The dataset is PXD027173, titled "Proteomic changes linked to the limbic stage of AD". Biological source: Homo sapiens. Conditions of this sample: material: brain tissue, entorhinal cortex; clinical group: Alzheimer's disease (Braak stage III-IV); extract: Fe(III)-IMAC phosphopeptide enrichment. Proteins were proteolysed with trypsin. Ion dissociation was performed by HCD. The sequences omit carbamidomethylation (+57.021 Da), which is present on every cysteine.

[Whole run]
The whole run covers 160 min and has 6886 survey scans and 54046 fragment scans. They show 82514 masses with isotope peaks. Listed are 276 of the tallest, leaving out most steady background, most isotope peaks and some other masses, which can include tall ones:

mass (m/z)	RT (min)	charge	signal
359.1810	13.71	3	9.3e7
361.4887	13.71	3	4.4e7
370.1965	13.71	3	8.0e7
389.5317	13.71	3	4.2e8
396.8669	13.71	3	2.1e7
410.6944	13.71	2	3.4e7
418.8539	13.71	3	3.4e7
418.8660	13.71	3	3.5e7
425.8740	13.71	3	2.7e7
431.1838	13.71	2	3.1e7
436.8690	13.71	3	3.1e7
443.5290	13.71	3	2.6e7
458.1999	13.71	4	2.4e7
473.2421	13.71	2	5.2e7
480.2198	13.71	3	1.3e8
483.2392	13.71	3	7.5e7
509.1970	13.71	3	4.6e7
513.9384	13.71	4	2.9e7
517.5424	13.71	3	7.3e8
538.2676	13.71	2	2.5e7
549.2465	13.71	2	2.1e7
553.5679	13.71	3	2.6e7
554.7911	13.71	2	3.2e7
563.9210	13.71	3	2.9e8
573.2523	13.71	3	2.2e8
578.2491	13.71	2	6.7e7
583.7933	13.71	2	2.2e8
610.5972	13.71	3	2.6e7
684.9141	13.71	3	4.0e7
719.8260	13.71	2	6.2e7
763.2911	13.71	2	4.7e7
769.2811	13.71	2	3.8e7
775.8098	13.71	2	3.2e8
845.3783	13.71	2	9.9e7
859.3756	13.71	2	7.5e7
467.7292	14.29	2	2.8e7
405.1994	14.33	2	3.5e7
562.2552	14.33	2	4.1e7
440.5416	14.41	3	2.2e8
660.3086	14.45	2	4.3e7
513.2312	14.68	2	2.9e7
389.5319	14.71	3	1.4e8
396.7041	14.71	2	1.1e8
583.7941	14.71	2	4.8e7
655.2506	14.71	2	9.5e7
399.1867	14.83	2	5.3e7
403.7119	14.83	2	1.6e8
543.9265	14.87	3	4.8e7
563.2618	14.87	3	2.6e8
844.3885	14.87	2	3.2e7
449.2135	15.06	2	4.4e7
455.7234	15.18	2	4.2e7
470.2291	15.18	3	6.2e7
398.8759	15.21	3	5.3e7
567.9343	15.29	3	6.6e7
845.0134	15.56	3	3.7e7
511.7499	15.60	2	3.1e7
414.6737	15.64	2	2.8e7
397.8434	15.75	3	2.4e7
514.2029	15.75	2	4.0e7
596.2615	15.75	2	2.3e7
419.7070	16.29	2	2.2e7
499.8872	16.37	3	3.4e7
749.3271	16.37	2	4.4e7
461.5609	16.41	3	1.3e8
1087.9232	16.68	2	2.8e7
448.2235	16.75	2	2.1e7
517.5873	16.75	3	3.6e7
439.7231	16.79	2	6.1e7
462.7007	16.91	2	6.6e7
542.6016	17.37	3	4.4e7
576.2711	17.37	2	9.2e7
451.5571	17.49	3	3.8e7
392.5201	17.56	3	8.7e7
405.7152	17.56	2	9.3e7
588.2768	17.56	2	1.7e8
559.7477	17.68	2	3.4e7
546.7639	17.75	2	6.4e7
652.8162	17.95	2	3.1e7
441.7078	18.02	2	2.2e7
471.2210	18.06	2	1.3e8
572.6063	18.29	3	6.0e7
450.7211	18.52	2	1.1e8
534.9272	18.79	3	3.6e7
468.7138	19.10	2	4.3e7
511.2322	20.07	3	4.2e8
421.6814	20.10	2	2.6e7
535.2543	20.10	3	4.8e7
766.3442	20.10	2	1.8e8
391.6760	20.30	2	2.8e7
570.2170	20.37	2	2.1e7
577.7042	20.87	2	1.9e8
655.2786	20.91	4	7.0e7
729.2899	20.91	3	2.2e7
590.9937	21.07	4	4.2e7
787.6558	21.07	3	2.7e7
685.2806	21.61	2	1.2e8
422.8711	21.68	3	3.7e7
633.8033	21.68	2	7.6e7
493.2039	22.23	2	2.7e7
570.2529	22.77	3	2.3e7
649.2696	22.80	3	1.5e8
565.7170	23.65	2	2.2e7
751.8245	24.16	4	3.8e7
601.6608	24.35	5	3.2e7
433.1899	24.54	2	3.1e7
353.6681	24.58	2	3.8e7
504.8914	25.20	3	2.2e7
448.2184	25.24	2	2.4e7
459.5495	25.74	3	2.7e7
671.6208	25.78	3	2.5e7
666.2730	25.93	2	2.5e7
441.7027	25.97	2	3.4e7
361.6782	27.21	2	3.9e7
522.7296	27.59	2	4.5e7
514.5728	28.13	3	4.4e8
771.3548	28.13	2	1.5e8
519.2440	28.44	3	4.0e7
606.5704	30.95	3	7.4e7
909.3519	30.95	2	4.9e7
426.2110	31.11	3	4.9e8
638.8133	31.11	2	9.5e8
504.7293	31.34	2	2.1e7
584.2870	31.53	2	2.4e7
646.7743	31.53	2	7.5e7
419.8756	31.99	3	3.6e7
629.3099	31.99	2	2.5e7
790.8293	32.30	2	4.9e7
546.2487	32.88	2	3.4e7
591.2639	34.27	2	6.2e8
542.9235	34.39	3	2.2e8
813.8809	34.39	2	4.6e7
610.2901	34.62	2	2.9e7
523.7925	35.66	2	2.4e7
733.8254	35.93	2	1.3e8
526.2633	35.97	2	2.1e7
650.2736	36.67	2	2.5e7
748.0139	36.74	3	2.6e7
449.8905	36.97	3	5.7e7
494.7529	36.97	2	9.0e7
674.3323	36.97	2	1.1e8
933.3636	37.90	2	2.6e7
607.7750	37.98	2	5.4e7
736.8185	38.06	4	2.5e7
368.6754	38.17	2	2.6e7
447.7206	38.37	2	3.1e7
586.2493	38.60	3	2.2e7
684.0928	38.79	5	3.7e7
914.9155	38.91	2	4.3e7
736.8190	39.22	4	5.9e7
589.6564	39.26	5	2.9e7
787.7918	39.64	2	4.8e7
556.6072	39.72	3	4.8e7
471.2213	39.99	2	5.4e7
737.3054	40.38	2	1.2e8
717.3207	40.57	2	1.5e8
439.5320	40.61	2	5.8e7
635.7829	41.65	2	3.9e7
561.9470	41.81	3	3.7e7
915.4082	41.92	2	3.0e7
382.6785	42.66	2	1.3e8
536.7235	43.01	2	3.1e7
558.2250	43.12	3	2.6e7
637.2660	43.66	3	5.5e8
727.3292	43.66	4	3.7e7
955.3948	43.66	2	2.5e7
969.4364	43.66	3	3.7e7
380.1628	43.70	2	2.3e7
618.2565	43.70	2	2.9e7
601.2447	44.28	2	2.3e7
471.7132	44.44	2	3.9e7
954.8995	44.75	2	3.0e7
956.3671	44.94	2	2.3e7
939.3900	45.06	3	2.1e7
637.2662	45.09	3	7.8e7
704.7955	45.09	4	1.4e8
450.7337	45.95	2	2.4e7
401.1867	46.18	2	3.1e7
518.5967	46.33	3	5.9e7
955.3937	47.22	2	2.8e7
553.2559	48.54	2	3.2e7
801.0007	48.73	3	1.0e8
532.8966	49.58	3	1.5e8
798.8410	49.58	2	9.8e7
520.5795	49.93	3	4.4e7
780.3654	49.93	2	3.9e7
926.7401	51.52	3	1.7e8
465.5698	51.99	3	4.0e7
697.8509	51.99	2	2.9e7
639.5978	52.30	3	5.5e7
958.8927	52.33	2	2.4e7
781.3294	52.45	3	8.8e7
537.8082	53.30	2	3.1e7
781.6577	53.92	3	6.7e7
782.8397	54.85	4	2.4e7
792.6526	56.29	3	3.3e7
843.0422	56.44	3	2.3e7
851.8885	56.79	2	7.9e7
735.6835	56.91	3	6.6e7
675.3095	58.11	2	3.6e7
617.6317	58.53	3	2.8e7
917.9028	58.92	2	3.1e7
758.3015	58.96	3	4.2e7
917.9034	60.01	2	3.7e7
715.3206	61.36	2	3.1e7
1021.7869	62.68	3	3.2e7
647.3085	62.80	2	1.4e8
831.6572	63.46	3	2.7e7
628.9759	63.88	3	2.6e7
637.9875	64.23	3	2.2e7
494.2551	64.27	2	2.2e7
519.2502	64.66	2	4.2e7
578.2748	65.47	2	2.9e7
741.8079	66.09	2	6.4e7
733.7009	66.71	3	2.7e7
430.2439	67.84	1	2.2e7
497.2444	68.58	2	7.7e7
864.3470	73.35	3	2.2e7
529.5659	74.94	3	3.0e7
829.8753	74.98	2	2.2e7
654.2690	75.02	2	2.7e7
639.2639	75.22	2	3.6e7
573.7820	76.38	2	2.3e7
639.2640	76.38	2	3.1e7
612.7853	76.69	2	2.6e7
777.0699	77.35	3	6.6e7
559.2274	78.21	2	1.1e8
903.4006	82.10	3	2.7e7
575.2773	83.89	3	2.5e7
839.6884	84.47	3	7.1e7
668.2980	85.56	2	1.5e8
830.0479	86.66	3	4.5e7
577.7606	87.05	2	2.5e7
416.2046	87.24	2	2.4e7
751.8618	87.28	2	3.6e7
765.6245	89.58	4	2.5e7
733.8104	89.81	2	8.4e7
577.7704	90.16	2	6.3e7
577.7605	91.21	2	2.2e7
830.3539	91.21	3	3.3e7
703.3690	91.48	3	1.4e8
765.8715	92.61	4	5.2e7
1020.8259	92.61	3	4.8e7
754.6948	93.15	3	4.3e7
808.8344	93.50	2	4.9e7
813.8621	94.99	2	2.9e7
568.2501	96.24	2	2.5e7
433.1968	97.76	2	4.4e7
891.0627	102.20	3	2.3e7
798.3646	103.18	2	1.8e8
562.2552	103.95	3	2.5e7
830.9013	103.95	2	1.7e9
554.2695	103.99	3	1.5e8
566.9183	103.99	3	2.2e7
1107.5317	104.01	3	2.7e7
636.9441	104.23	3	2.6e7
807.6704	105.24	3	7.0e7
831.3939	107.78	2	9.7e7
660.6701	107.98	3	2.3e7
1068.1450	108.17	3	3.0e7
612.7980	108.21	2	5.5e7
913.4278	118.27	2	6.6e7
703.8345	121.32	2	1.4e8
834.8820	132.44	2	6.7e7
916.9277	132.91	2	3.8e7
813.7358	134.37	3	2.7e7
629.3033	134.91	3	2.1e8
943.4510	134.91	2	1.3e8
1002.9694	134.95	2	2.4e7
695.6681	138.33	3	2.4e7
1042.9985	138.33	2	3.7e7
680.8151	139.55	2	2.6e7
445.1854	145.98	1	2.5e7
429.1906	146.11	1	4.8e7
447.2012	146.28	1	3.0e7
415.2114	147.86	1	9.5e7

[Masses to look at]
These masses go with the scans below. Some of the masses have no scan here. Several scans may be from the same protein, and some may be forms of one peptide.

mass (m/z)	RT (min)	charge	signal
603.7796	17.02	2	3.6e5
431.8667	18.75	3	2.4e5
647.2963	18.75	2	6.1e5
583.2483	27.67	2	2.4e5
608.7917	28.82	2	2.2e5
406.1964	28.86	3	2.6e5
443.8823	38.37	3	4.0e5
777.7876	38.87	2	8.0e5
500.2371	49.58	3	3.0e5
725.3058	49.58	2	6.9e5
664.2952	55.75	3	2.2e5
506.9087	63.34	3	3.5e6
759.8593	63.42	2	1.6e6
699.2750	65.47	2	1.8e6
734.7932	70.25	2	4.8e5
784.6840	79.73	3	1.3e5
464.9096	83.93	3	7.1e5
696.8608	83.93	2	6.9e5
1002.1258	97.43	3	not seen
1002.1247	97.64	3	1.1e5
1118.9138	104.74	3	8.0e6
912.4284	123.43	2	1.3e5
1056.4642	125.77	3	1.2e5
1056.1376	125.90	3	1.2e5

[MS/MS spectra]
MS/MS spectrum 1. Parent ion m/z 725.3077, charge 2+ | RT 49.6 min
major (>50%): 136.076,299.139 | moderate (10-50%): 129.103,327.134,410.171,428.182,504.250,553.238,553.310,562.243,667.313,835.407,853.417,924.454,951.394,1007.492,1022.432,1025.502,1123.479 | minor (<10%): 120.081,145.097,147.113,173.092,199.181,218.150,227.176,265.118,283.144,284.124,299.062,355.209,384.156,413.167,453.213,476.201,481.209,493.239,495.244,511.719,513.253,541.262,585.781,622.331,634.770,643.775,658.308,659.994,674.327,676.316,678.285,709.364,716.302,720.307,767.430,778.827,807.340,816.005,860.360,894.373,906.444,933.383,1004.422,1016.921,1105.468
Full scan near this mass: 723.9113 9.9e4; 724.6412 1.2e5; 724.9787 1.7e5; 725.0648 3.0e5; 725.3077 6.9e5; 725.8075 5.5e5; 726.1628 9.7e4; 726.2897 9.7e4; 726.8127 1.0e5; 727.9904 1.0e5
Identified fragments: 299.139 is a2 | 136.076 is imm. Y | 327.134 is b2 | 1123.479 is y11 | 951.394 is y9 | 129.103 is y1-H2O | 1022.432 is y10 | 553.310 is y5 | 562.243 is y11++ | 428.182 is b3 | 1025.502 is y11-H3PO4 | 410.171 is b3-H2O | 853.417 is y9-H3PO4 | 924.454 is y10-H3PO4 | 553.238 is y11-H2O++ | 481.209 is b4-H2O | 218.150 is y2 | 716.302 is precursor-H2O++ | 173.092 is internal TA | 894.373 is y8 | 643.775 is y12++ | 355.209 is y3 | 807.340 is y7 | 145.097 is internal TA-CO | 265.118 is internal YT | 1105.468 is y11-H2O | 476.201 is y9++ | 147.113 is y1 | 933.383 is y9-H2O | 709.364 is y7-H3PO4 | 511.719 is y10++ | 513.253 is y11-H3PO4++ | 1004.422 is y10-H2O | 622.331 is y6-H3PO4 | 676.316 is precursor-H3PO4++ | 634.770 is y12-H2O++ | 720.307 is y6
First choice: YYTAGSSS(ph)PTHAK (fairly confident, 95%)
Source protein: Claudin-11 (CLDN11, O75508)

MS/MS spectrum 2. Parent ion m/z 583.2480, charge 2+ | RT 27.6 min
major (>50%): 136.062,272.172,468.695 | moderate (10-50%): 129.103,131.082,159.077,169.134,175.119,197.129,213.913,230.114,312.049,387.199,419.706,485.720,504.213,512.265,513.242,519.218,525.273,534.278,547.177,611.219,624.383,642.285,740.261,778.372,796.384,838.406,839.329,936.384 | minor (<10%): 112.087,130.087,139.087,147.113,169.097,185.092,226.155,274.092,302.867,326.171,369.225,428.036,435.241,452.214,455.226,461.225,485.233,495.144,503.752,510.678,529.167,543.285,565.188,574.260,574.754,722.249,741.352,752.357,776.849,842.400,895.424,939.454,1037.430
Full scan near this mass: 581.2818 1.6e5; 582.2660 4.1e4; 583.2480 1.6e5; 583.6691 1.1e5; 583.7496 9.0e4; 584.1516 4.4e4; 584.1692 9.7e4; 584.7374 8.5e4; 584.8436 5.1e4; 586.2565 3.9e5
Identified fragments: 468.695 is y8++ | 159.077 is b2 | 419.706 is y8-H3PO4++ | 936.384 is y8 | 838.406 is y8-H3PO4 | 740.261 is y6 | 131.082 is a2 | 387.199 is y3 | 175.119 is y1 | 230.114 is b3 | 504.213 is y9++ | 839.329 is y7 | 642.285 is y6-H3PO4 | 778.372 is b9-H3PO4 | 611.219 is y5 | 513.242 is y5-H3PO4 | 722.249 is y6-H2O | 455.226 is y9-H3PO4++ | 326.171 is internal PVE | 112.087 is imm. R-NH3 | 741.352 is y7-H3PO4
First choice: SAAPVEGS(ph)PDR (confident, 99%)
Source protein: Rab11 family-interacting protein 5 (RAB11FIP5, Q9BXF6)

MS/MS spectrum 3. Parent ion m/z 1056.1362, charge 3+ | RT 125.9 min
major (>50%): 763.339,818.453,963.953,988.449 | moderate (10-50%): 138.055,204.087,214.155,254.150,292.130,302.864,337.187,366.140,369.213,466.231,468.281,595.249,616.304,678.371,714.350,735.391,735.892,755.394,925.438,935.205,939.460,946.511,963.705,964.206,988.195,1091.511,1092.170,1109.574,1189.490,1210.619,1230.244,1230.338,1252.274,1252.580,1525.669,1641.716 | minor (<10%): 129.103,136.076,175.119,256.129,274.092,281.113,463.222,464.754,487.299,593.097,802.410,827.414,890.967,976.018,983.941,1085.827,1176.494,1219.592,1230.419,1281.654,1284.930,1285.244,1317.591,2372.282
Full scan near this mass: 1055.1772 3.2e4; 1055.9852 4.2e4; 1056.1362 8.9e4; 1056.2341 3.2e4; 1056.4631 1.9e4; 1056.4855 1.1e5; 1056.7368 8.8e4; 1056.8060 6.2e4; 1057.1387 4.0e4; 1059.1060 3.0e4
Identified fragments: 763.339 is y15++ | 925.438 is y9 | 337.187 is internal PAAP | 1525.669 is y15 | 1189.490 is y11 | 466.231 is internal PEPAA | 714.350 is y15-H3PO4++ | 1641.716 is b16 | 616.304 is y6 | 595.249 is y11++ | 1091.511 is y11-H3PO4 | 175.119 is y1 | 463.222 is y9++ | 256.129 is internal SPA | 1176.494 is b11
First choice: AWASSWESEAAPEPAAPPAAPS(ph)PPDSPAEGR (tentative, 60%); or other (tentative, 40%)
Source protein: Dapper homolog 3 (DACT3, Q96B18), if the peptide is right

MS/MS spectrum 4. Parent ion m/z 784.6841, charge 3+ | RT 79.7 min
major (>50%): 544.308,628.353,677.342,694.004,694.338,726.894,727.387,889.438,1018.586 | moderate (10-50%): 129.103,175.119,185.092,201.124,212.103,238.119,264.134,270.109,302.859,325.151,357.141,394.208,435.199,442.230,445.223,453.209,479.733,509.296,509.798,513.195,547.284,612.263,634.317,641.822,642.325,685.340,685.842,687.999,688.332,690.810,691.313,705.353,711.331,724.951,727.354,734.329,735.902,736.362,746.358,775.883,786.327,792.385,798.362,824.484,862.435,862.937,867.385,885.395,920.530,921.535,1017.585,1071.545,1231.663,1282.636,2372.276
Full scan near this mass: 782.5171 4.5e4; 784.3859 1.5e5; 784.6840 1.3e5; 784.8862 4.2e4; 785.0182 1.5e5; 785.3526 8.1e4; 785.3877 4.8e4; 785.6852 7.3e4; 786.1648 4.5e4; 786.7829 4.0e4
Identified fragments: 889.438 is y9 | 734.329 is y14++ | 688.332 is y7-NH3 | 634.317 is y6 | 547.284 is y5 | 445.223 is y9++ | 270.109 is internal PGD | 685.842 is y14-H3PO4++ M+1 | 685.340 is y14-H3PO4++ | 885.395 is b10 | 642.325 is y13-H3PO4++ M+1 | 691.313 is y13++ M+1 | 641.822 is y13-H3PO4++ | 357.141 is internal SPGD | 705.353 is y7 | 479.733 is y10-H3PO4++ | 442.230 is internal PSAVS | 792.385 is y8 | 867.385 is b10-H2O | 175.119 is y1 | 690.810 is y13++ | 862.435 is y18-H3PO4++ | 786.327 is b9 | 1071.545 is y11-H3PO4 | 1282.636 is y13-H3PO4 | 513.195 is b6-H2O
First choice: SSPGDSPSAVSPNLS(ph)PSASPTSSR (confident, 99%)
Source protein: Inositol 1,4,5-triphosphate receptor associated 1 (IRAG1, Q9Y6F6)

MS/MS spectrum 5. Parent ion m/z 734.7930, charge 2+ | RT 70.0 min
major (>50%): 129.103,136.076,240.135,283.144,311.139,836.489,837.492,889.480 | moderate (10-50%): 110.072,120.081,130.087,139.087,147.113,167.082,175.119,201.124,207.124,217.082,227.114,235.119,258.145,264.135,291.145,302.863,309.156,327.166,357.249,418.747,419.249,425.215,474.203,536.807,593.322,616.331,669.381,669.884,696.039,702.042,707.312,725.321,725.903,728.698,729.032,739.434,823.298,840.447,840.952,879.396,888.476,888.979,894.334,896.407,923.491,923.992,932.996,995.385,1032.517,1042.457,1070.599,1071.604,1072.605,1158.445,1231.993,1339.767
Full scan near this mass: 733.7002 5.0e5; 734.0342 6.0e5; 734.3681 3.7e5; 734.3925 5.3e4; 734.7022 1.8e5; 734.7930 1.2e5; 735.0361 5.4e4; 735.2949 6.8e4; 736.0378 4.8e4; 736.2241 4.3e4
Identified fragments: 283.144 is a2 | 136.076 is imm. Y | 311.139 is b2 | 120.081 is imm. F | 1158.445 is y11 | 995.385 is y10 | 894.334 is y9 | 823.298 is y8 | 425.215 is y4 | 110.072 is imm. H | 725.321 is y8-H3PO4 | 227.114 is y2 | 474.203 is b3
First choice: FYYTAGSSS(ph)PTHA (leaning, 70%); or FYYTAGSS(ph)SPTHA (doubtful, 15%); or FYYTAGS(ph)SSPTHA (doubtful, 10%)
The fragments leave the site open.
Source protein: Claudin-11 (CLDN11, O75508)

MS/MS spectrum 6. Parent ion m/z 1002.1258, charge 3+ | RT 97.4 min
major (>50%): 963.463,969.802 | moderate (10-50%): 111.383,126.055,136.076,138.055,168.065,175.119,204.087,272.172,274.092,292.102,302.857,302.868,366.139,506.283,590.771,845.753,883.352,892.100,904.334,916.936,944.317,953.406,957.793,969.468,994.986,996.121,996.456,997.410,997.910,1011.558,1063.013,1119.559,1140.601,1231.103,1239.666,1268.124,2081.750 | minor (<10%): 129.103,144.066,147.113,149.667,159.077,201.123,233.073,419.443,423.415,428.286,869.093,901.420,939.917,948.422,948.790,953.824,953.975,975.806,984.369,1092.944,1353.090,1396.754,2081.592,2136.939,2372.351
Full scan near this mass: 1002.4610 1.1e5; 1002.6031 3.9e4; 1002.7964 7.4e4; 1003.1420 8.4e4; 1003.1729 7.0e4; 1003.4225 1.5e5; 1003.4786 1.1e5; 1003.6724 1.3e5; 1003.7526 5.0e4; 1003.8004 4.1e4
Identified fragments: 969.802 is precursor-H3PO4+++ M+1 | 969.468 is precursor-H3PO4+++ | 996.456 is precursor-NH3+++ | 1011.558 is y9 | 1268.124 is y22++ | 1119.559 is y19++ | 997.910 is b18++ M+1 | 136.076 is imm. Y | 175.119 is y1 | 1063.013 is y18++ | 997.410 is b18++ | 996.121 is precursor-H2O+++ | 1140.601 is y10 | 883.352 is b16++ | 1239.666 is y11 | 506.283 is y9++ | 159.077 is b2 | 948.422 is b18-H3PO4++
First choice: TGGSS(ph)PEALHRPYGCDVEPQALNEAIR (leaning, 70%); or TGGS(ph)SPEALHRPYGCDVEPQALNEAIR (doubtful, 15%); or other (doubtful, 15%)
The fragments leave the site open.
Source protein: Tyrosine-protein kinase ABL2 (ABL2, P42684)

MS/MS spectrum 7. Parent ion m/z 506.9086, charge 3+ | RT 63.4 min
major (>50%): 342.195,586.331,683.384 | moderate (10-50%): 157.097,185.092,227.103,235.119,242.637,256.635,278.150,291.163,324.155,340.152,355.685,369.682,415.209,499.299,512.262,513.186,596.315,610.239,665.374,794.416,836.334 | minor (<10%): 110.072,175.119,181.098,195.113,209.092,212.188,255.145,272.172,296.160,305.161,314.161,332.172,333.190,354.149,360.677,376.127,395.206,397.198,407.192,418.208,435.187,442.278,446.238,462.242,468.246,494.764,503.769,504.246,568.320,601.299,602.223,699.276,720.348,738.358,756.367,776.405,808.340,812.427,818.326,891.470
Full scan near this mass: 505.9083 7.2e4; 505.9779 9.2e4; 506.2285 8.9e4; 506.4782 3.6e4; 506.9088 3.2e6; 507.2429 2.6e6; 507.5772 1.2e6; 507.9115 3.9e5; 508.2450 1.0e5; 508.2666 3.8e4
Identified fragments: 342.195 is y7++ | 683.384 is y7 | 586.331 is y6 | 415.209 is b4-H3PO4 | 499.299 is y5 | 836.334 is b7 | 512.262 is b5-H3PO4 | 513.186 is b4 | 256.635 is b5-H3PO4++ | 610.239 is b5 | 369.682 is b7-H3PO4++ | 665.374 is y7-H2O | 235.119 is b2 | 227.103 is internal PE | 157.097 is internal PS-CO | 185.092 is internal PS | 794.416 is y8-H2O | 324.155 is internal PPE | 255.145 is y2-NH3 | 442.278 is y4 | 699.276 is internal PPT(ph)PPE | 110.072 is imm. H | 738.358 is b7-H3PO4 | 272.172 is y2 | 305.161 is b6-H3PO4++ | 602.223 is internal PT(ph)PPE | 314.161 is b3-H2O | 376.127 is internal PPT(ph) | 333.190 is y7-H2O++ | 494.764 is y10-H2O++ | 195.113 is internal PP | 812.427 is y8 | 818.326 is b7-H2O | 354.149 is b6++ | 808.340 is a7 | 209.092 is internal PE-H2O | 446.238 is y9-H2O++ | 503.769 is y10++ | 891.470 is y9-H2O | 568.320 is y6-H2O | 418.208 is b8-H3PO4++ | 175.119 is y1 | 332.172 is b3
First choice: HPPT(ph)PPEPSGGLPR (confident, 99%)
Source protein: Gamma-aminobutyric acid type B receptor subunit 1 (GABBR1, Q9UBS5)

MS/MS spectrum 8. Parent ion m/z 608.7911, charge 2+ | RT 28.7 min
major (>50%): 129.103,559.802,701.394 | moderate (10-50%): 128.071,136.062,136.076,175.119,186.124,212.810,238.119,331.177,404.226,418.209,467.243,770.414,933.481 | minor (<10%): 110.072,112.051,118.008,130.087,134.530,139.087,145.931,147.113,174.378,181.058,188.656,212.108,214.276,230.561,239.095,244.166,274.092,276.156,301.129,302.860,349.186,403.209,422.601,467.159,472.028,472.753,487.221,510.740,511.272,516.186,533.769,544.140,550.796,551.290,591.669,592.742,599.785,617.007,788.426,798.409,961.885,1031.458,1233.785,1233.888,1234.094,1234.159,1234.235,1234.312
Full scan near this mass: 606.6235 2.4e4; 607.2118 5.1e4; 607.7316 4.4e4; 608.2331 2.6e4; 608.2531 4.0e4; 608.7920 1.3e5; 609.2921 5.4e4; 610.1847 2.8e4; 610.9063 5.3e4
Identified fragments: 559.802 is precursor-H3PO4++ | 701.394 is y6 | 467.243 is y8-H3PO4++ | 933.481 is y8-H3PO4 | 186.124 is b2 | 418.209 is b4-H3PO4 | 770.414 is y7-H3PO4 | 136.076 is imm. Y | 331.177 is b3-H2O | 175.119 is y1 | 404.226 is y3 | 599.785 is precursor-H2O++ | 1031.458 is y8 | 516.186 is b4 | 349.186 is b3
First choice: GKYS(ph)PTVQTR (confident, 99%)
Source protein: Periplakin (PPL, O60437)

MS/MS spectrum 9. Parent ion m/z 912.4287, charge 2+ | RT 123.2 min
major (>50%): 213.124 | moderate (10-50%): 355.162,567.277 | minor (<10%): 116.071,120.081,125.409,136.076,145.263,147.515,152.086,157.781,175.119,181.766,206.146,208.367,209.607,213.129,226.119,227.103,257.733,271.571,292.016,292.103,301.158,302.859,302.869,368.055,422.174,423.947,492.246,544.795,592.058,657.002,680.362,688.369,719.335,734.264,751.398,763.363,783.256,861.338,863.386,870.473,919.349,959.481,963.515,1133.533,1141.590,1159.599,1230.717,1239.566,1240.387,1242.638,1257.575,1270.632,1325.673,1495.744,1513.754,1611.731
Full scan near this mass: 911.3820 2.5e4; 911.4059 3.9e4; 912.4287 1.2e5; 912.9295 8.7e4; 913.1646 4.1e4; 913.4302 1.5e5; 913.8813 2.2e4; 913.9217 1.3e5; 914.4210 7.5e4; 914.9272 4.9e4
Identified fragments: 213.124 is y2 | 355.162 is internal PQE | 567.277 is y5 | 492.246 is internal PPPAE | 116.071 is y1 | 1242.638 is y12-H2O | 763.363 is b8-H3PO4 | 1159.599 is b12-H3PO4 | 1611.731 is b15 | 1257.575 is b12 | 227.103 is internal EP | 963.515 is y9 | 861.338 is b8 | 1513.754 is b15-H3PO4 | 226.119 is internal PQ | 1239.566 is b12-H2O | 680.362 is y6 | 959.481 is b10-H3PO4
First choice: STT(ph)PPPAEPVSLPQEPP (tentative, 60%); or S(ph)TTPPPAEPVSLPQEPP (doubtful, 15%); or ST(ph)TPPPAEPVSLPQEPP (doubtful, 10%)
The fragments leave the site open.
Source protein: Ras GTPase-activating protein-binding protein 2 (G3BP2, Q9UN86)

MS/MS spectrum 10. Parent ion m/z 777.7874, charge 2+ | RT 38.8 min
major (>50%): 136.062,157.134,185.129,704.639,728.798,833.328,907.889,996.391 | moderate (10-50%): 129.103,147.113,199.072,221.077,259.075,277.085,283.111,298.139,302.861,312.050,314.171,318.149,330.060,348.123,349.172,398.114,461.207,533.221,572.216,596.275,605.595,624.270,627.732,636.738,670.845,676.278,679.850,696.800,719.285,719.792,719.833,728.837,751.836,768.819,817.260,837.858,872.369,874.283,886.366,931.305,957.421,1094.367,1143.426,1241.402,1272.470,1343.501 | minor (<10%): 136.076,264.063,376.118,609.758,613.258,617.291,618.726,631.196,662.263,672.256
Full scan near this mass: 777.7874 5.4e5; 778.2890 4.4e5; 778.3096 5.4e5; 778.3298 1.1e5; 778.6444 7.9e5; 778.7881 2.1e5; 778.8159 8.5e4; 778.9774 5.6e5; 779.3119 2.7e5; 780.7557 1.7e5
Identified fragments: 728.798 is precursor-H3PO4++ | 833.328 is y9-H3PO4 | 996.391 is y10-H3PO4 | 185.129 is b2 | 157.134 is a2 | 931.305 is y9 | 314.171 is b3 | 461.207 is b4 | 1094.367 is y10 | 277.085 is internal EM(ox) | 676.278 is b13-H3PO4++ | 1272.470 is y12-H3PO4 | 259.075 is internal EM(ox)-H2O | 874.283 is y8 | 1143.426 is y11-H3PO4 | 596.275 is a5 | 349.172 is y3 | 636.738 is y12-H3PO4++ | 719.285 is y7-H3PO4 | 348.123 is internal AEM(ox) | 624.270 is b5 | 1241.402 is y11 | 221.077 is y2 | 572.216 is y11-H3PO4++ | 533.221 is y5-H3PO4 | 1343.501 is y13-H3PO4 | 817.260 is y7 | 662.263 is y6-H3PO4 | 617.291 is b6-CH4SO | 631.196 is y5 | 136.076 is imm. Y | 672.256 is y13-H3PO4++
First choice: LAEM(ox)YGGGES(ph)DKDS (confident, 99%)
Source protein: Cadherin-10 (CDH10, Q9Y6N8)

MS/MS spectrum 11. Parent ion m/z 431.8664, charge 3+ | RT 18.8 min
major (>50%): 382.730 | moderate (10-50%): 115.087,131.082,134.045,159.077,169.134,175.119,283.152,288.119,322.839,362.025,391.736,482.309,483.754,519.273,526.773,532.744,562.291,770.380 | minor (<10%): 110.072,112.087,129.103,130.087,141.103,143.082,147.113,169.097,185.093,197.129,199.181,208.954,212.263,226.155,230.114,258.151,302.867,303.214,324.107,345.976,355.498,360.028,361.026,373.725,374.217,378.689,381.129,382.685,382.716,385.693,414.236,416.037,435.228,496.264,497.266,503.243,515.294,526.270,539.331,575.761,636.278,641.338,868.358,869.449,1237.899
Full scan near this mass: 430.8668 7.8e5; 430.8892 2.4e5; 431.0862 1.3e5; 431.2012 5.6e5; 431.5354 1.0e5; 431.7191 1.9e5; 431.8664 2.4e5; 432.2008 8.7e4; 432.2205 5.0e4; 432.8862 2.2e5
Relative to scan 2, the neutral mass is about 128.10 Da heavier. The peaks in common include scan 2's b2 and b3. Shifted by that mass, divided by the ion's charge: that scan's y1 to 303.214 (y2 here), y3 to 515.294 (y4 here), y6 to 868.358 (y7 here), y8++ to 532.744 (y9++ here).
Identified fragments: 159.077 is b2 | 131.082 is a2 | 483.754 is y9-H3PO4++ | 770.380 is y7-H3PO4 | 519.273 is y10-H3PO4++ | 532.744 is y9++ | 230.114 is b3 | 641.338 is y6-H3PO4 | 435.228 is y8-H3PO4++ | 355.498 is y9+++ | 129.103 is y1-H2O | 385.693 is y7-H3PO4++ | 147.113 is y1 | 303.214 is y2 | 258.151 is y4++ | 869.449 is y8-H3PO4 | 515.294 is y4 | 130.087 is y1-NH3 | 868.358 is y7 | 112.087 is imm. R-NH3
First choice: SAAPVEGS(ph)PDRK (confident, 99%)
Source protein: Rab11 family-interacting protein 5 (RAB11FIP5, Q9BXF6)

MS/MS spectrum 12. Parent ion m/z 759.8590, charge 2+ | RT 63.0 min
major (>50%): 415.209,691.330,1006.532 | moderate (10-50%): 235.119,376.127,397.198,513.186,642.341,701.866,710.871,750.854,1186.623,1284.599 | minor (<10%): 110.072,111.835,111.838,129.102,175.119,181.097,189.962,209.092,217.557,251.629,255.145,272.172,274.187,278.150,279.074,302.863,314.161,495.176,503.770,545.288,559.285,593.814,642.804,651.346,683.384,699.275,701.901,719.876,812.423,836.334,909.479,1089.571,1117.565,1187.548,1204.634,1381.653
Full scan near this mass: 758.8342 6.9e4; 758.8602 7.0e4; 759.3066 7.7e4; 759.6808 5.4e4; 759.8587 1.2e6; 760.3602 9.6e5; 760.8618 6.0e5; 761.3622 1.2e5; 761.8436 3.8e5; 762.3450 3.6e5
The same neutral mass as scan 7, at another charge and at about the same time. The peaks in common include scan 7's b2, b4, b7, y1, y2, y7, y8 and y10++.
Identified fragments: 1006.532 is y10 | 691.330 is y13++ | 415.209 is b4-H3PO4 | 235.119 is b2 | 750.854 is precursor-H2O++ | 710.871 is precursor-H3PO4++ | 513.186 is b4 | 642.341 is y13-H3PO4++ | 376.127 is internal PPT(ph) | 1284.599 is y12 | 1186.623 is y12-H3PO4 | 683.384 is y7 | 545.288 is y11-H3PO4++ | 503.770 is y10++ | 314.161 is b3-H2O | 909.479 is y9 | 593.814 is y12-H3PO4++ | 642.804 is y12++ | 110.072 is imm. H | 272.172 is y2 | 1089.571 is y11-H3PO4 | 495.176 is b4-H2O | 279.074 is internal PT(ph) | 255.145 is y2-NH3 | 836.334 is b7 | 1187.548 is y11 | 175.119 is y1 | 1381.653 is y13 | 812.423 is y8 | 699.275 is internal PPT(ph)PPE
First choice: HPPT(ph)PPEPSGGLPR (confident, 99%)
Source protein: Gamma-aminobutyric acid type B receptor subunit 1 (GABBR1, Q9UBS5)

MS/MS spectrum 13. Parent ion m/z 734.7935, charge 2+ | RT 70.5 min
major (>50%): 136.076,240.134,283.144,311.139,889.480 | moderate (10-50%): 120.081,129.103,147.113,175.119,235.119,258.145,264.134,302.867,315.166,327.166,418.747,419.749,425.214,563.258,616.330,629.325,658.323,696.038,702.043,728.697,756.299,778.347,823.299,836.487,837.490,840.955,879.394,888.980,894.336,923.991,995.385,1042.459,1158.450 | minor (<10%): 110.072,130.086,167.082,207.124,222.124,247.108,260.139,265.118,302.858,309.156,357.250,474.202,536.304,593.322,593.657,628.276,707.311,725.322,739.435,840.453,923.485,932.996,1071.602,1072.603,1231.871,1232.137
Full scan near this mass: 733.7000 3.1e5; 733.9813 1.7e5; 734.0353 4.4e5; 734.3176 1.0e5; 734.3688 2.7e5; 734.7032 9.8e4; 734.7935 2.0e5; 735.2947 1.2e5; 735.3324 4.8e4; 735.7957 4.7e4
Identified fragments: 283.144 is a2 | 136.076 is imm. Y | 311.139 is b2 | 120.081 is imm. F | 823.299 is y8 | 1158.450 is y11 | 894.336 is y9 | 995.385 is y10 | 425.214 is y4 | 474.202 is b3 | 725.322 is y8-H3PO4 | 628.276 is b5-H2O | 110.072 is imm. H
First choice: FYYTAGSSS(ph)PTHA (tentative, 60%); or FYYTAGSS(ph)SPTHA (doubtful, 10%); or FYYTAGS(ph)SSPTHA (doubtful, 10%); or other (doubtful, 20%)
The fragments leave the site open.
Source protein: Claudin-11 (CLDN11, O75508), if the peptide is right

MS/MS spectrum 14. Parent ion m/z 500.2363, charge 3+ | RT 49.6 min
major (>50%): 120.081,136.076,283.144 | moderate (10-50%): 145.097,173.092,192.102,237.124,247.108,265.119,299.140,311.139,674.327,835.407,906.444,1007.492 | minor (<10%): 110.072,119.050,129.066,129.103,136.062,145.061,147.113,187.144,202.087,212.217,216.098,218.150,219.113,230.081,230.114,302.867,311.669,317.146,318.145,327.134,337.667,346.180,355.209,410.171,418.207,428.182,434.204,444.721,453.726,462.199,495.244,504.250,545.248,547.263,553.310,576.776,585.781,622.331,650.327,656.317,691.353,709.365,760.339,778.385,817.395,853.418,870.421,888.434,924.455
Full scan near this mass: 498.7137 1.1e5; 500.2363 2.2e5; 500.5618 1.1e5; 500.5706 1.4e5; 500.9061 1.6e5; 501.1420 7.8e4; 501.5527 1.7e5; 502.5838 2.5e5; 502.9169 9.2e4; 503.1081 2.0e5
Against scan 1, the neutral mass is about 49.09 Da heavier. The two peak together, so the shorter may have broken off the longer in the ion source. Recurring here: scan 1's y1, y2, y3 and y5.
Identified fragments: 136.076 is imm. Y | 283.144 is a2 | 120.081 is imm. F | 906.444 is y10-H2O | 835.407 is y9-H2O | 311.139 is b2 | 237.124 is internal YT-CO | 265.119 is internal YT | 247.108 is internal YT-H2O | 173.092 is internal TA | 1007.492 is y11-H2O | 299.140 is internal YY-CO | 145.097 is internal TA-CO | 691.353 is y7-H2O | 453.726 is y10-H2O++ | 504.250 is y11-H2O++ | 553.310 is y5 | 778.385 is y8-H2O | 327.134 is internal YY | 585.781 is y12-H2O++ | 218.150 is y2 | 230.114 is internal TAG | 147.113 is y1 | 311.669 is y6++ | 622.331 is y6 | 317.146 is internal TAGS | 346.180 is y7-H2O++ | 355.209 is y3 | 129.103 is y1-H2O | 418.207 is y9-H2O++ | 129.066 is internal AG | 924.455 is y10 | 145.061 is internal GS | 216.098 is internal AGS | 110.072 is imm. H | 428.182 is internal YYT | 410.171 is internal YYT-H2O | 853.418 is y9 | 709.365 is y7
First choice: FYYTAGSSS(-h2o)PTHAK (fairly confident, 85%); or other (doubtful, 15%)
Source protein: Claudin-11 (CLDN11, O75508)

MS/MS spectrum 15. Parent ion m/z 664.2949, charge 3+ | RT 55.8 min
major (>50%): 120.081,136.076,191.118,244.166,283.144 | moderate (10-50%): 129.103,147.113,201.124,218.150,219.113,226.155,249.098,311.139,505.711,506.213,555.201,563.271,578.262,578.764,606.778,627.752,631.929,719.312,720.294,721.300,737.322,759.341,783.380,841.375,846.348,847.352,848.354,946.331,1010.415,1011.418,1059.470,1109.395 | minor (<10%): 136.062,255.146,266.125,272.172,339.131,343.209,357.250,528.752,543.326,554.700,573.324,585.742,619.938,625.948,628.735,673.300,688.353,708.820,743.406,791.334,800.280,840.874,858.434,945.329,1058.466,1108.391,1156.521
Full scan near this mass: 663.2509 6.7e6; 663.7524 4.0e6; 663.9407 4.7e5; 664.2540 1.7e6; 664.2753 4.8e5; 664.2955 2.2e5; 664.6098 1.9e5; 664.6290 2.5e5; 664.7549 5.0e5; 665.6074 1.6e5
Identified fragments: 136.076 is imm. Y | 120.081 is imm. F | 283.144 is a2 | 311.139 is b2 | 841.375 is y16++ M+1 | 759.341 is y15++ | 840.874 is y16++ | 708.820 is y14++ | 255.146 is y2 | 673.300 is y13++
First choice: FYYTAGSSS(ph)PTHAKSAHV (doubtful, 35%); or FYYTAGSSSPTHAKS(ph)AHV (doubtful, 20%); or FYYTAGSSSPT(ph)HAKSAHV (doubtful, 15%); or FYYTAGSS(ph)SPTHAKSAHV (doubtful, 10%); or other (doubtful, 20%)
The fragments leave the site open.
Source protein: Claudin-11 (CLDN11, O75508)

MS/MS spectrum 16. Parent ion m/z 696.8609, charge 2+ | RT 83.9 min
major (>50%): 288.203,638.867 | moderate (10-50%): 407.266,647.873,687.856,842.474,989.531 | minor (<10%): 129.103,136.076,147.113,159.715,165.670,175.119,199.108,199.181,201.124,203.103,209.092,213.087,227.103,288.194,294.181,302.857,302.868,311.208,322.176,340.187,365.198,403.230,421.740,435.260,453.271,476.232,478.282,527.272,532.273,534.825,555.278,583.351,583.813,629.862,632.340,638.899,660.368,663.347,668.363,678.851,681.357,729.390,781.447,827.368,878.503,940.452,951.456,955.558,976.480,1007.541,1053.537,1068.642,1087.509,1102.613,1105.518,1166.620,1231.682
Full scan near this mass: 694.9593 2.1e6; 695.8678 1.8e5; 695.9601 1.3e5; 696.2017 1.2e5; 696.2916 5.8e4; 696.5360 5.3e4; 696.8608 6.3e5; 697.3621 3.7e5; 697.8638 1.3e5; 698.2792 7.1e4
Identified fragments: 288.203 is y2 | 687.856 is precursor-H2O++ | 842.474 is y7-H3PO4 | 647.873 is precursor-H3PO4++ | 729.390 is y6-H3PO4 | 175.119 is y1 | 1087.509 is b9-H2O | 1007.541 is b9-H3PO4 | 435.260 is b4-H2O | 583.351 is y10-H3PO4++ | 955.558 is y8-H3PO4 | 478.282 is y8-H3PO4++ | 827.368 is y6 | 583.813 is y9++ | 632.340 is y10++ | 199.108 is a2 | 534.825 is y9-H3PO4++ | 322.176 is b3-H2O | 403.230 is y3 | 421.740 is y7-H3PO4++ | 340.187 is b3 | 527.272 is y8++ | 1068.642 is y9-H3PO4 | 532.273 is y4 | 940.452 is y7 | 660.368 is y5 | 453.271 is b4 | 209.092 is b2-H2O | 1105.518 is b9 | 227.103 is b2 | 1053.537 is y8 | 365.198 is y6-H3PO4++ | 1166.620 is y9
First choice: EPLILS(ph)KEDIR (tentative, 50%); or EPLIIS(ph)KEDIR (tentative, 50%)
The I/L forms fit the peaks equally well.
Source protein: Cadherin-10 (CDH10, Q9Y6N8) (or a close relative)

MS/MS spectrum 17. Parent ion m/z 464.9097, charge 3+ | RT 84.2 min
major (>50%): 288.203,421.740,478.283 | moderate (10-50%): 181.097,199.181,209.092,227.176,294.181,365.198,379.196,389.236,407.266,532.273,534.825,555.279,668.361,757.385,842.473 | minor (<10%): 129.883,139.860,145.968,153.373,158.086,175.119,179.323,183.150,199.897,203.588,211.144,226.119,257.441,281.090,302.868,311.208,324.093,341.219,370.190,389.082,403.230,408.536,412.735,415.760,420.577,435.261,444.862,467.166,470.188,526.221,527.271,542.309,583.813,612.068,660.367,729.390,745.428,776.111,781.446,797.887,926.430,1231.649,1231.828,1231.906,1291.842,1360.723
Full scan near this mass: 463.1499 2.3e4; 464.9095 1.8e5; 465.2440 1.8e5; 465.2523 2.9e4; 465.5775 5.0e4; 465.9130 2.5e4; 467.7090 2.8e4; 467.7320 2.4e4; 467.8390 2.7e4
Identified fragments: 421.740 is y7-H3PO4++ | 288.203 is y2 | 478.283 is y8-H3PO4++ | 209.092 is b2-H2O | 365.198 is y6-H3PO4++ | 534.825 is y9-H3PO4++ | 199.181 is internal LI-CO | 532.273 is y4 | 842.473 is y7-H3PO4 | 227.176 is internal LI | 175.119 is y1 | 729.390 is y6-H3PO4 | 527.271 is y8++ | 583.813 is y9++ | 403.230 is y3 | 211.144 is internal PL | 660.367 is y5 | 435.261 is b4-H2O | 183.150 is internal PL-CO | 281.090 is internal LS(ph)
First choice: EPLILS(ph)KEDIR (tentative, 50%); or EPLIIS(ph)KEDIR (tentative, 50%)
The I/L forms fit the peaks equally well.
Source protein: Cadherin-10 (CDH10, Q9Y6N8) (or a close relative)

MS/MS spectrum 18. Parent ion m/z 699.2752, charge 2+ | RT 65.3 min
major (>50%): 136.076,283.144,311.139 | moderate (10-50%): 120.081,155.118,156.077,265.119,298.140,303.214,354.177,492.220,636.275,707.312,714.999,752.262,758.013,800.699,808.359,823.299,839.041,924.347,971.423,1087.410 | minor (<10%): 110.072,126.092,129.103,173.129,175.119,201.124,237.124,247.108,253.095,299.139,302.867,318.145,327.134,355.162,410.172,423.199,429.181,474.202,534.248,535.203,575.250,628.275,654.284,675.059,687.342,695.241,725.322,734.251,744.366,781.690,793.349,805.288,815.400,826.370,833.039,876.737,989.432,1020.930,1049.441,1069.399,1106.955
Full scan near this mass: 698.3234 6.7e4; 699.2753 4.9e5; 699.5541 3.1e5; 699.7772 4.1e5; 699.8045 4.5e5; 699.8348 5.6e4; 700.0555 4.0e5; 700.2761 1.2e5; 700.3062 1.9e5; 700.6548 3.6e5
Against scan 14, the neutral mass is about 101.15 Da lighter. Recurring here: scan 14's b2. Shifted by that mass: that scan's y9 to 752.262 (y7 here), y10 to 823.299 (y8 here).
Identified fragments: 283.144 is a2 | 136.076 is imm. Y | 311.139 is b2 | 752.262 is y7 | 120.081 is imm. F | 924.347 is y9 | 823.299 is y8 | 1087.410 is y10 | 354.177 is y3 | 156.077 is y1 | 265.119 is internal YT | 654.284 is y7-H3PO4 | 826.370 is y9-H3PO4 | 237.124 is internal YT-CO | 110.072 is imm. H | 474.202 is b3 | 989.432 is y10-H3PO4 | 725.322 is y8-H3PO4 | 1069.399 is y10-H2O | 695.241 is y6 | 628.275 is b5-H2O | 423.199 is y4-H3PO4 | 535.203 is y10-H2O++ | 734.251 is y7-H2O | 575.250 is b4 | 327.134 is internal YY | 299.139 is internal YY-CO | 805.288 is y8-H2O | 247.108 is internal YT-H2O
First choice: FYYTAGSSS(ph)PTH (fairly confident, 90%); or FYYTAGSS(ph)SPTH (doubtful, 5%)
The fragments leave the site open.
Source protein: Claudin-11 (CLDN11, O75508)

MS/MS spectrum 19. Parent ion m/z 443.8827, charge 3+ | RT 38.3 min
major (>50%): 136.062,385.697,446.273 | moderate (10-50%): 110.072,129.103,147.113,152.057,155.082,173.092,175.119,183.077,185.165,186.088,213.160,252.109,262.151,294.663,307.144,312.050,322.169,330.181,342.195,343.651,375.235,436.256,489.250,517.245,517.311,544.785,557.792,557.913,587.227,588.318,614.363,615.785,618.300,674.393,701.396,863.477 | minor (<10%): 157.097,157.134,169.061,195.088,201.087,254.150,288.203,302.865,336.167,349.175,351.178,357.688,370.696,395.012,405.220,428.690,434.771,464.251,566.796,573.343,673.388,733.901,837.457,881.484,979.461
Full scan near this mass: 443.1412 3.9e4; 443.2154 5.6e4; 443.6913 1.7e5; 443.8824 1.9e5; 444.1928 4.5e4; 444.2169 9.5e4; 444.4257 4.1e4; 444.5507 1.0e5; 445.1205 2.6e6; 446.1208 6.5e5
Identified fragments: 446.273 is y4 | 375.235 is y3 | 252.109 is internal GGH | 615.785 is y12++ | 110.072 is imm. H | 618.300 is b7-H3PO4 | 517.311 is y5 | 262.151 is y2 | 614.363 is y6 | 342.195 is y7-H3PO4++ | 175.119 is y1 | 129.103 is a2 | 336.167 is internal HPT | 881.484 is y9-H3PO4 | 351.178 is b4 | 979.461 is y9 | 566.796 is y12-H3PO4++ | 157.097 is b2
First choice: VGGHPTS(ph)PAALSR (leaning, 75%); or VGGHPT(ph)SPAALSR (doubtful, 20%)
The fragments leave the site open.
Source protein: Dapper homolog 3 (DACT3, Q96B18)

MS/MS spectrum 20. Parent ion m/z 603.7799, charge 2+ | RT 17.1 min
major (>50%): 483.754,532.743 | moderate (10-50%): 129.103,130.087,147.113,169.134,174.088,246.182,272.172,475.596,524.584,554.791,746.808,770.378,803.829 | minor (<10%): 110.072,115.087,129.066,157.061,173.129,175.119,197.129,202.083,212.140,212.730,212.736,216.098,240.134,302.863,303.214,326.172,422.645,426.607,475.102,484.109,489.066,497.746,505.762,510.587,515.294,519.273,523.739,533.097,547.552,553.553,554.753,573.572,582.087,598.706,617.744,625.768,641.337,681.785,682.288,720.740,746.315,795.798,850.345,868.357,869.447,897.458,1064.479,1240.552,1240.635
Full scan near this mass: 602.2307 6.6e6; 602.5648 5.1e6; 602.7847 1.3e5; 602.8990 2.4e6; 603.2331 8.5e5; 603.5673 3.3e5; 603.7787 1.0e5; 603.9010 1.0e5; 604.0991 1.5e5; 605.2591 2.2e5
Compared with scan 11, the neutral mass is about 87.03 Da lighter. Recurring here: scan 11's y1, y2, y4, y7 and y9++.
Identified fragments: 483.754 is y9-H3PO4++ | 532.743 is y9++ | 554.791 is precursor-H3PO4++ | 129.103 is y1-H2O | 147.113 is y1 | 770.378 is y7-H3PO4 | 169.134 is internal PV-CO | 130.087 is y1-NH3 | 197.129 is internal PV | 515.294 is y4 | 641.337 is y6-H3PO4 | 868.357 is y7 | 303.214 is y2 | 682.288 is y5 | 326.172 is internal PVE | 240.134 is b3 | 115.087 is a2 | 869.447 is y8-H3PO4 | 850.345 is y7-H2O | 1064.479 is y9 | 519.273 is y10-H3PO4++ | 212.140 is a3 | 523.739 is y9-H2O++
First choice: AAPVEGS(ph)PDRK (confident, 99%)
Source protein: Rab11 family-interacting protein 5 (RAB11FIP5, Q9BXF6)

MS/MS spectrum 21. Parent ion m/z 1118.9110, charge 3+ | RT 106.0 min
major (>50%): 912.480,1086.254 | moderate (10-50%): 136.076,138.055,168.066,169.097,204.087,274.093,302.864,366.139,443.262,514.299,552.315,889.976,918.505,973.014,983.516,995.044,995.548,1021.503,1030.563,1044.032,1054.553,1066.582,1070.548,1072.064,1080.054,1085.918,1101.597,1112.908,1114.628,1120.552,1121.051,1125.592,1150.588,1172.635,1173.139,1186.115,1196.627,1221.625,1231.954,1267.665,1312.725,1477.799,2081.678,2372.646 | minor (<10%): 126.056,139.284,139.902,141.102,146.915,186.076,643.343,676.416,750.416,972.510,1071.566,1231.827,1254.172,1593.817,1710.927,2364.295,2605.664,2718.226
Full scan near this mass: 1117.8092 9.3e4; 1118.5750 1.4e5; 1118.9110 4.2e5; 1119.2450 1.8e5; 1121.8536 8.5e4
Identified fragments: none
First choice: unidentified

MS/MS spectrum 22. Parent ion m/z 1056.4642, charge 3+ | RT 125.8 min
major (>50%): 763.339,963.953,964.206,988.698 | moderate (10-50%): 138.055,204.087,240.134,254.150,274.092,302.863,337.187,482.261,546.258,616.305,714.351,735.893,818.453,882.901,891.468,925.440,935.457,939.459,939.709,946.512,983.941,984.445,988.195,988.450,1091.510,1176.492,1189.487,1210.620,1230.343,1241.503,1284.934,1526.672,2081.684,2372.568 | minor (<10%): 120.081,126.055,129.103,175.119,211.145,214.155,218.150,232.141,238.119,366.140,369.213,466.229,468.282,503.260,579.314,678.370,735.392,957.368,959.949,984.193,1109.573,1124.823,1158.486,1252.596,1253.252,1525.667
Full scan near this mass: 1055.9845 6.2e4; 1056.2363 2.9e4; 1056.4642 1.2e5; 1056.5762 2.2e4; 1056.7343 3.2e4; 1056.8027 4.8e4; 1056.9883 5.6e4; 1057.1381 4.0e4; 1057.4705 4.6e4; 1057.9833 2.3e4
Identified fragments: 763.339 is y15++ | 714.351 is y15-H3PO4++ | 337.187 is internal PAAP | 1091.510 is y11-H3PO4 | 925.440 is y9 | 240.134 is internal AAP | 1189.487 is y11 | 882.901 is y18++ | 1176.492 is b11 | 616.305 is y6 | 546.258 is y11-H3PO4++ | 1526.672 is y15 M+1 | 1525.667 is y15 | 175.119 is y1 | 1158.486 is b11-H2O | 232.141 is y2 | 466.229 is internal PEPAA
First choice: AWASSWESEAAPEPAAPPAAPS(ph)PPDSPAEGR isolated at M+1 (fairly confident, 90%)
Source protein: Dapper homolog 3 (DACT3, Q96B18)

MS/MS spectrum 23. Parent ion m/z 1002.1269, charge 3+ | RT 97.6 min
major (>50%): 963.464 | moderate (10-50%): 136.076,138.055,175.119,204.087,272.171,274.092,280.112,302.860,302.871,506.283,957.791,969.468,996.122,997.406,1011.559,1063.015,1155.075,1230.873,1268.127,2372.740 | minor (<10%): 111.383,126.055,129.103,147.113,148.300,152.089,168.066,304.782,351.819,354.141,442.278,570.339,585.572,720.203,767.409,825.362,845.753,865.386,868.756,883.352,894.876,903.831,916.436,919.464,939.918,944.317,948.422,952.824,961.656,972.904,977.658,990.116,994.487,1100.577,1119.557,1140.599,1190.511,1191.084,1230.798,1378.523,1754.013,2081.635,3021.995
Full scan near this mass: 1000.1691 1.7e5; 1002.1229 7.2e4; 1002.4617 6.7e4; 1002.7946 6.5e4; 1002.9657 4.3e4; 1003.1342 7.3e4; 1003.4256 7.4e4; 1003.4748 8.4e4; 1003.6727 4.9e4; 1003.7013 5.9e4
Identified fragments: 969.468 is precursor-H3PO4+++ | 1011.559 is y9 | 1268.127 is y22++ | 1063.015 is y18++ | 136.076 is imm. Y | 997.406 is b18++ | 175.119 is y1 | 506.283 is y9++ | 1155.075 is y20++ | 996.122 is precursor-H2O+++ | 948.422 is b18-H3PO4++ | 994.487 is y17++ | 916.436 is y16++ | 1119.557 is y19++ | 1140.599 is y10 | 883.352 is b16++
First choice: TGGSS(ph)PEALHRPYGCDVEPQALNEAIR (tentative, 60%); or T(ph)GGSSPEALHRPYGCDVEPQALNEAIR (doubtful, 15%); or TGGS(ph)SPEALHRPYGCDVEPQALNEAIR (doubtful, 10%)
The fragments leave the site open.
Source protein: Tyrosine-protein kinase ABL2 (ABL2, P42684)

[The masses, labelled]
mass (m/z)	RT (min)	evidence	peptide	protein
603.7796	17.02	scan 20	AAPVEGS(ph)PDRK	RAB11FIP5
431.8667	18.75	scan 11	SAAPVEGS(ph)PDRK	RAB11FIP5
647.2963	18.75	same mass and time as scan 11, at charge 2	SAAPVEGS(ph)PDRK	RAB11FIP5
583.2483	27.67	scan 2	SAAPVEGS(ph)PDR	RAB11FIP5
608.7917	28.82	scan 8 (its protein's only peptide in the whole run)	GKYS(ph)PTVQTR	PPL (rests on one peptide)
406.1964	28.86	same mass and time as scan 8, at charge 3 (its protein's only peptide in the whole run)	GKYS(ph)PTVQTR	PPL (rests on one peptide)
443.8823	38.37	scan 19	VGGHPTS(ph)PAALSR (site uncertain)	DACT3
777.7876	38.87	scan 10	LAEM(ox)YGGGES(ph)DKDS	CDH10
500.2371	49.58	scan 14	FYYTAGSSS(-h2o)PTHAK	CLDN11
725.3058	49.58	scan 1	YYTAGSSS(ph)PTHAK	CLDN11
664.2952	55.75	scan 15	FYYTAGSSS(ph)PTHAKSAHV (site uncertain)	CLDN11
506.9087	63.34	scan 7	HPPT(ph)PPEPSGGLPR	GABBR1
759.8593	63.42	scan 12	HPPT(ph)PPEPSGGLPR	GABBR1
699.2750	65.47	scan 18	FYYTAGSSS(ph)PTH (site uncertain)	CLDN11
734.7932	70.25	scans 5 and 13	FYYTAGSSS(ph)PTHA (site uncertain)	CLDN11
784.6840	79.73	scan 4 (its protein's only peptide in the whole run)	SSPGDSPSAVSPNLS(ph)PSASPTSSR	IRAG1 (rests on one peptide)
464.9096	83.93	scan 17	EPLILS(ph)KEDIR (I or L uncertain)	CDH10 (or a close relative)
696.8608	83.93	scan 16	EPLILS(ph)KEDIR (I or L uncertain)	CDH10 (or a close relative)
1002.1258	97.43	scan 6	TGGSS(ph)PEALHRPYGCDVEPQALNEAIR (site uncertain)	ABL2
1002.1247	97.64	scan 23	TGGSS(ph)PEALHRPYGCDVEPQALNEAIR (site uncertain)	ABL2
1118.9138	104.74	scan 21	unassigned	-
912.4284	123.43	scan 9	STT(ph)PPPAEPVSLPQEPP (site uncertain)	G3BP2
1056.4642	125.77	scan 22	AWASSWESEAAPEPAAPPAAPS(ph)PPDSPAEGR isolated at M+1	DACT3
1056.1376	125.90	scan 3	AWASSWESEAAPEPAAPPAAPS(ph)PPDSPAEGR (uncertain)	DACT3, if the peptide is right

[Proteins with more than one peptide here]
- Scans 1, 5, 14, 15 and 18: 5 peptides of Claudin-11 (CLDN11, O75508). These scans cover residues 190-207 of its 207 residues. Scan 13 may belong here too.
- Scans 2, 11 and 20: 3 peptides of Rab11 family-interacting protein 5 (RAB11FIP5, Q9BXF6). These scans cover residues 531-542 of its 653 residues.
- Scans 10, 16 and 17: 2 peptides of Cadherin-10 (CDH10, Q9Y6N8). These scans cover residues 641-651 and 775-788 of its 788 residues. 1 of the peptides could also come from a close relative.
- Scans 19 and 22: 2 peptides of Dapper homolog 3 (DACT3, Q96B18). These scans cover residues 310-353 of its 629 residues. Scan 3 may belong here too.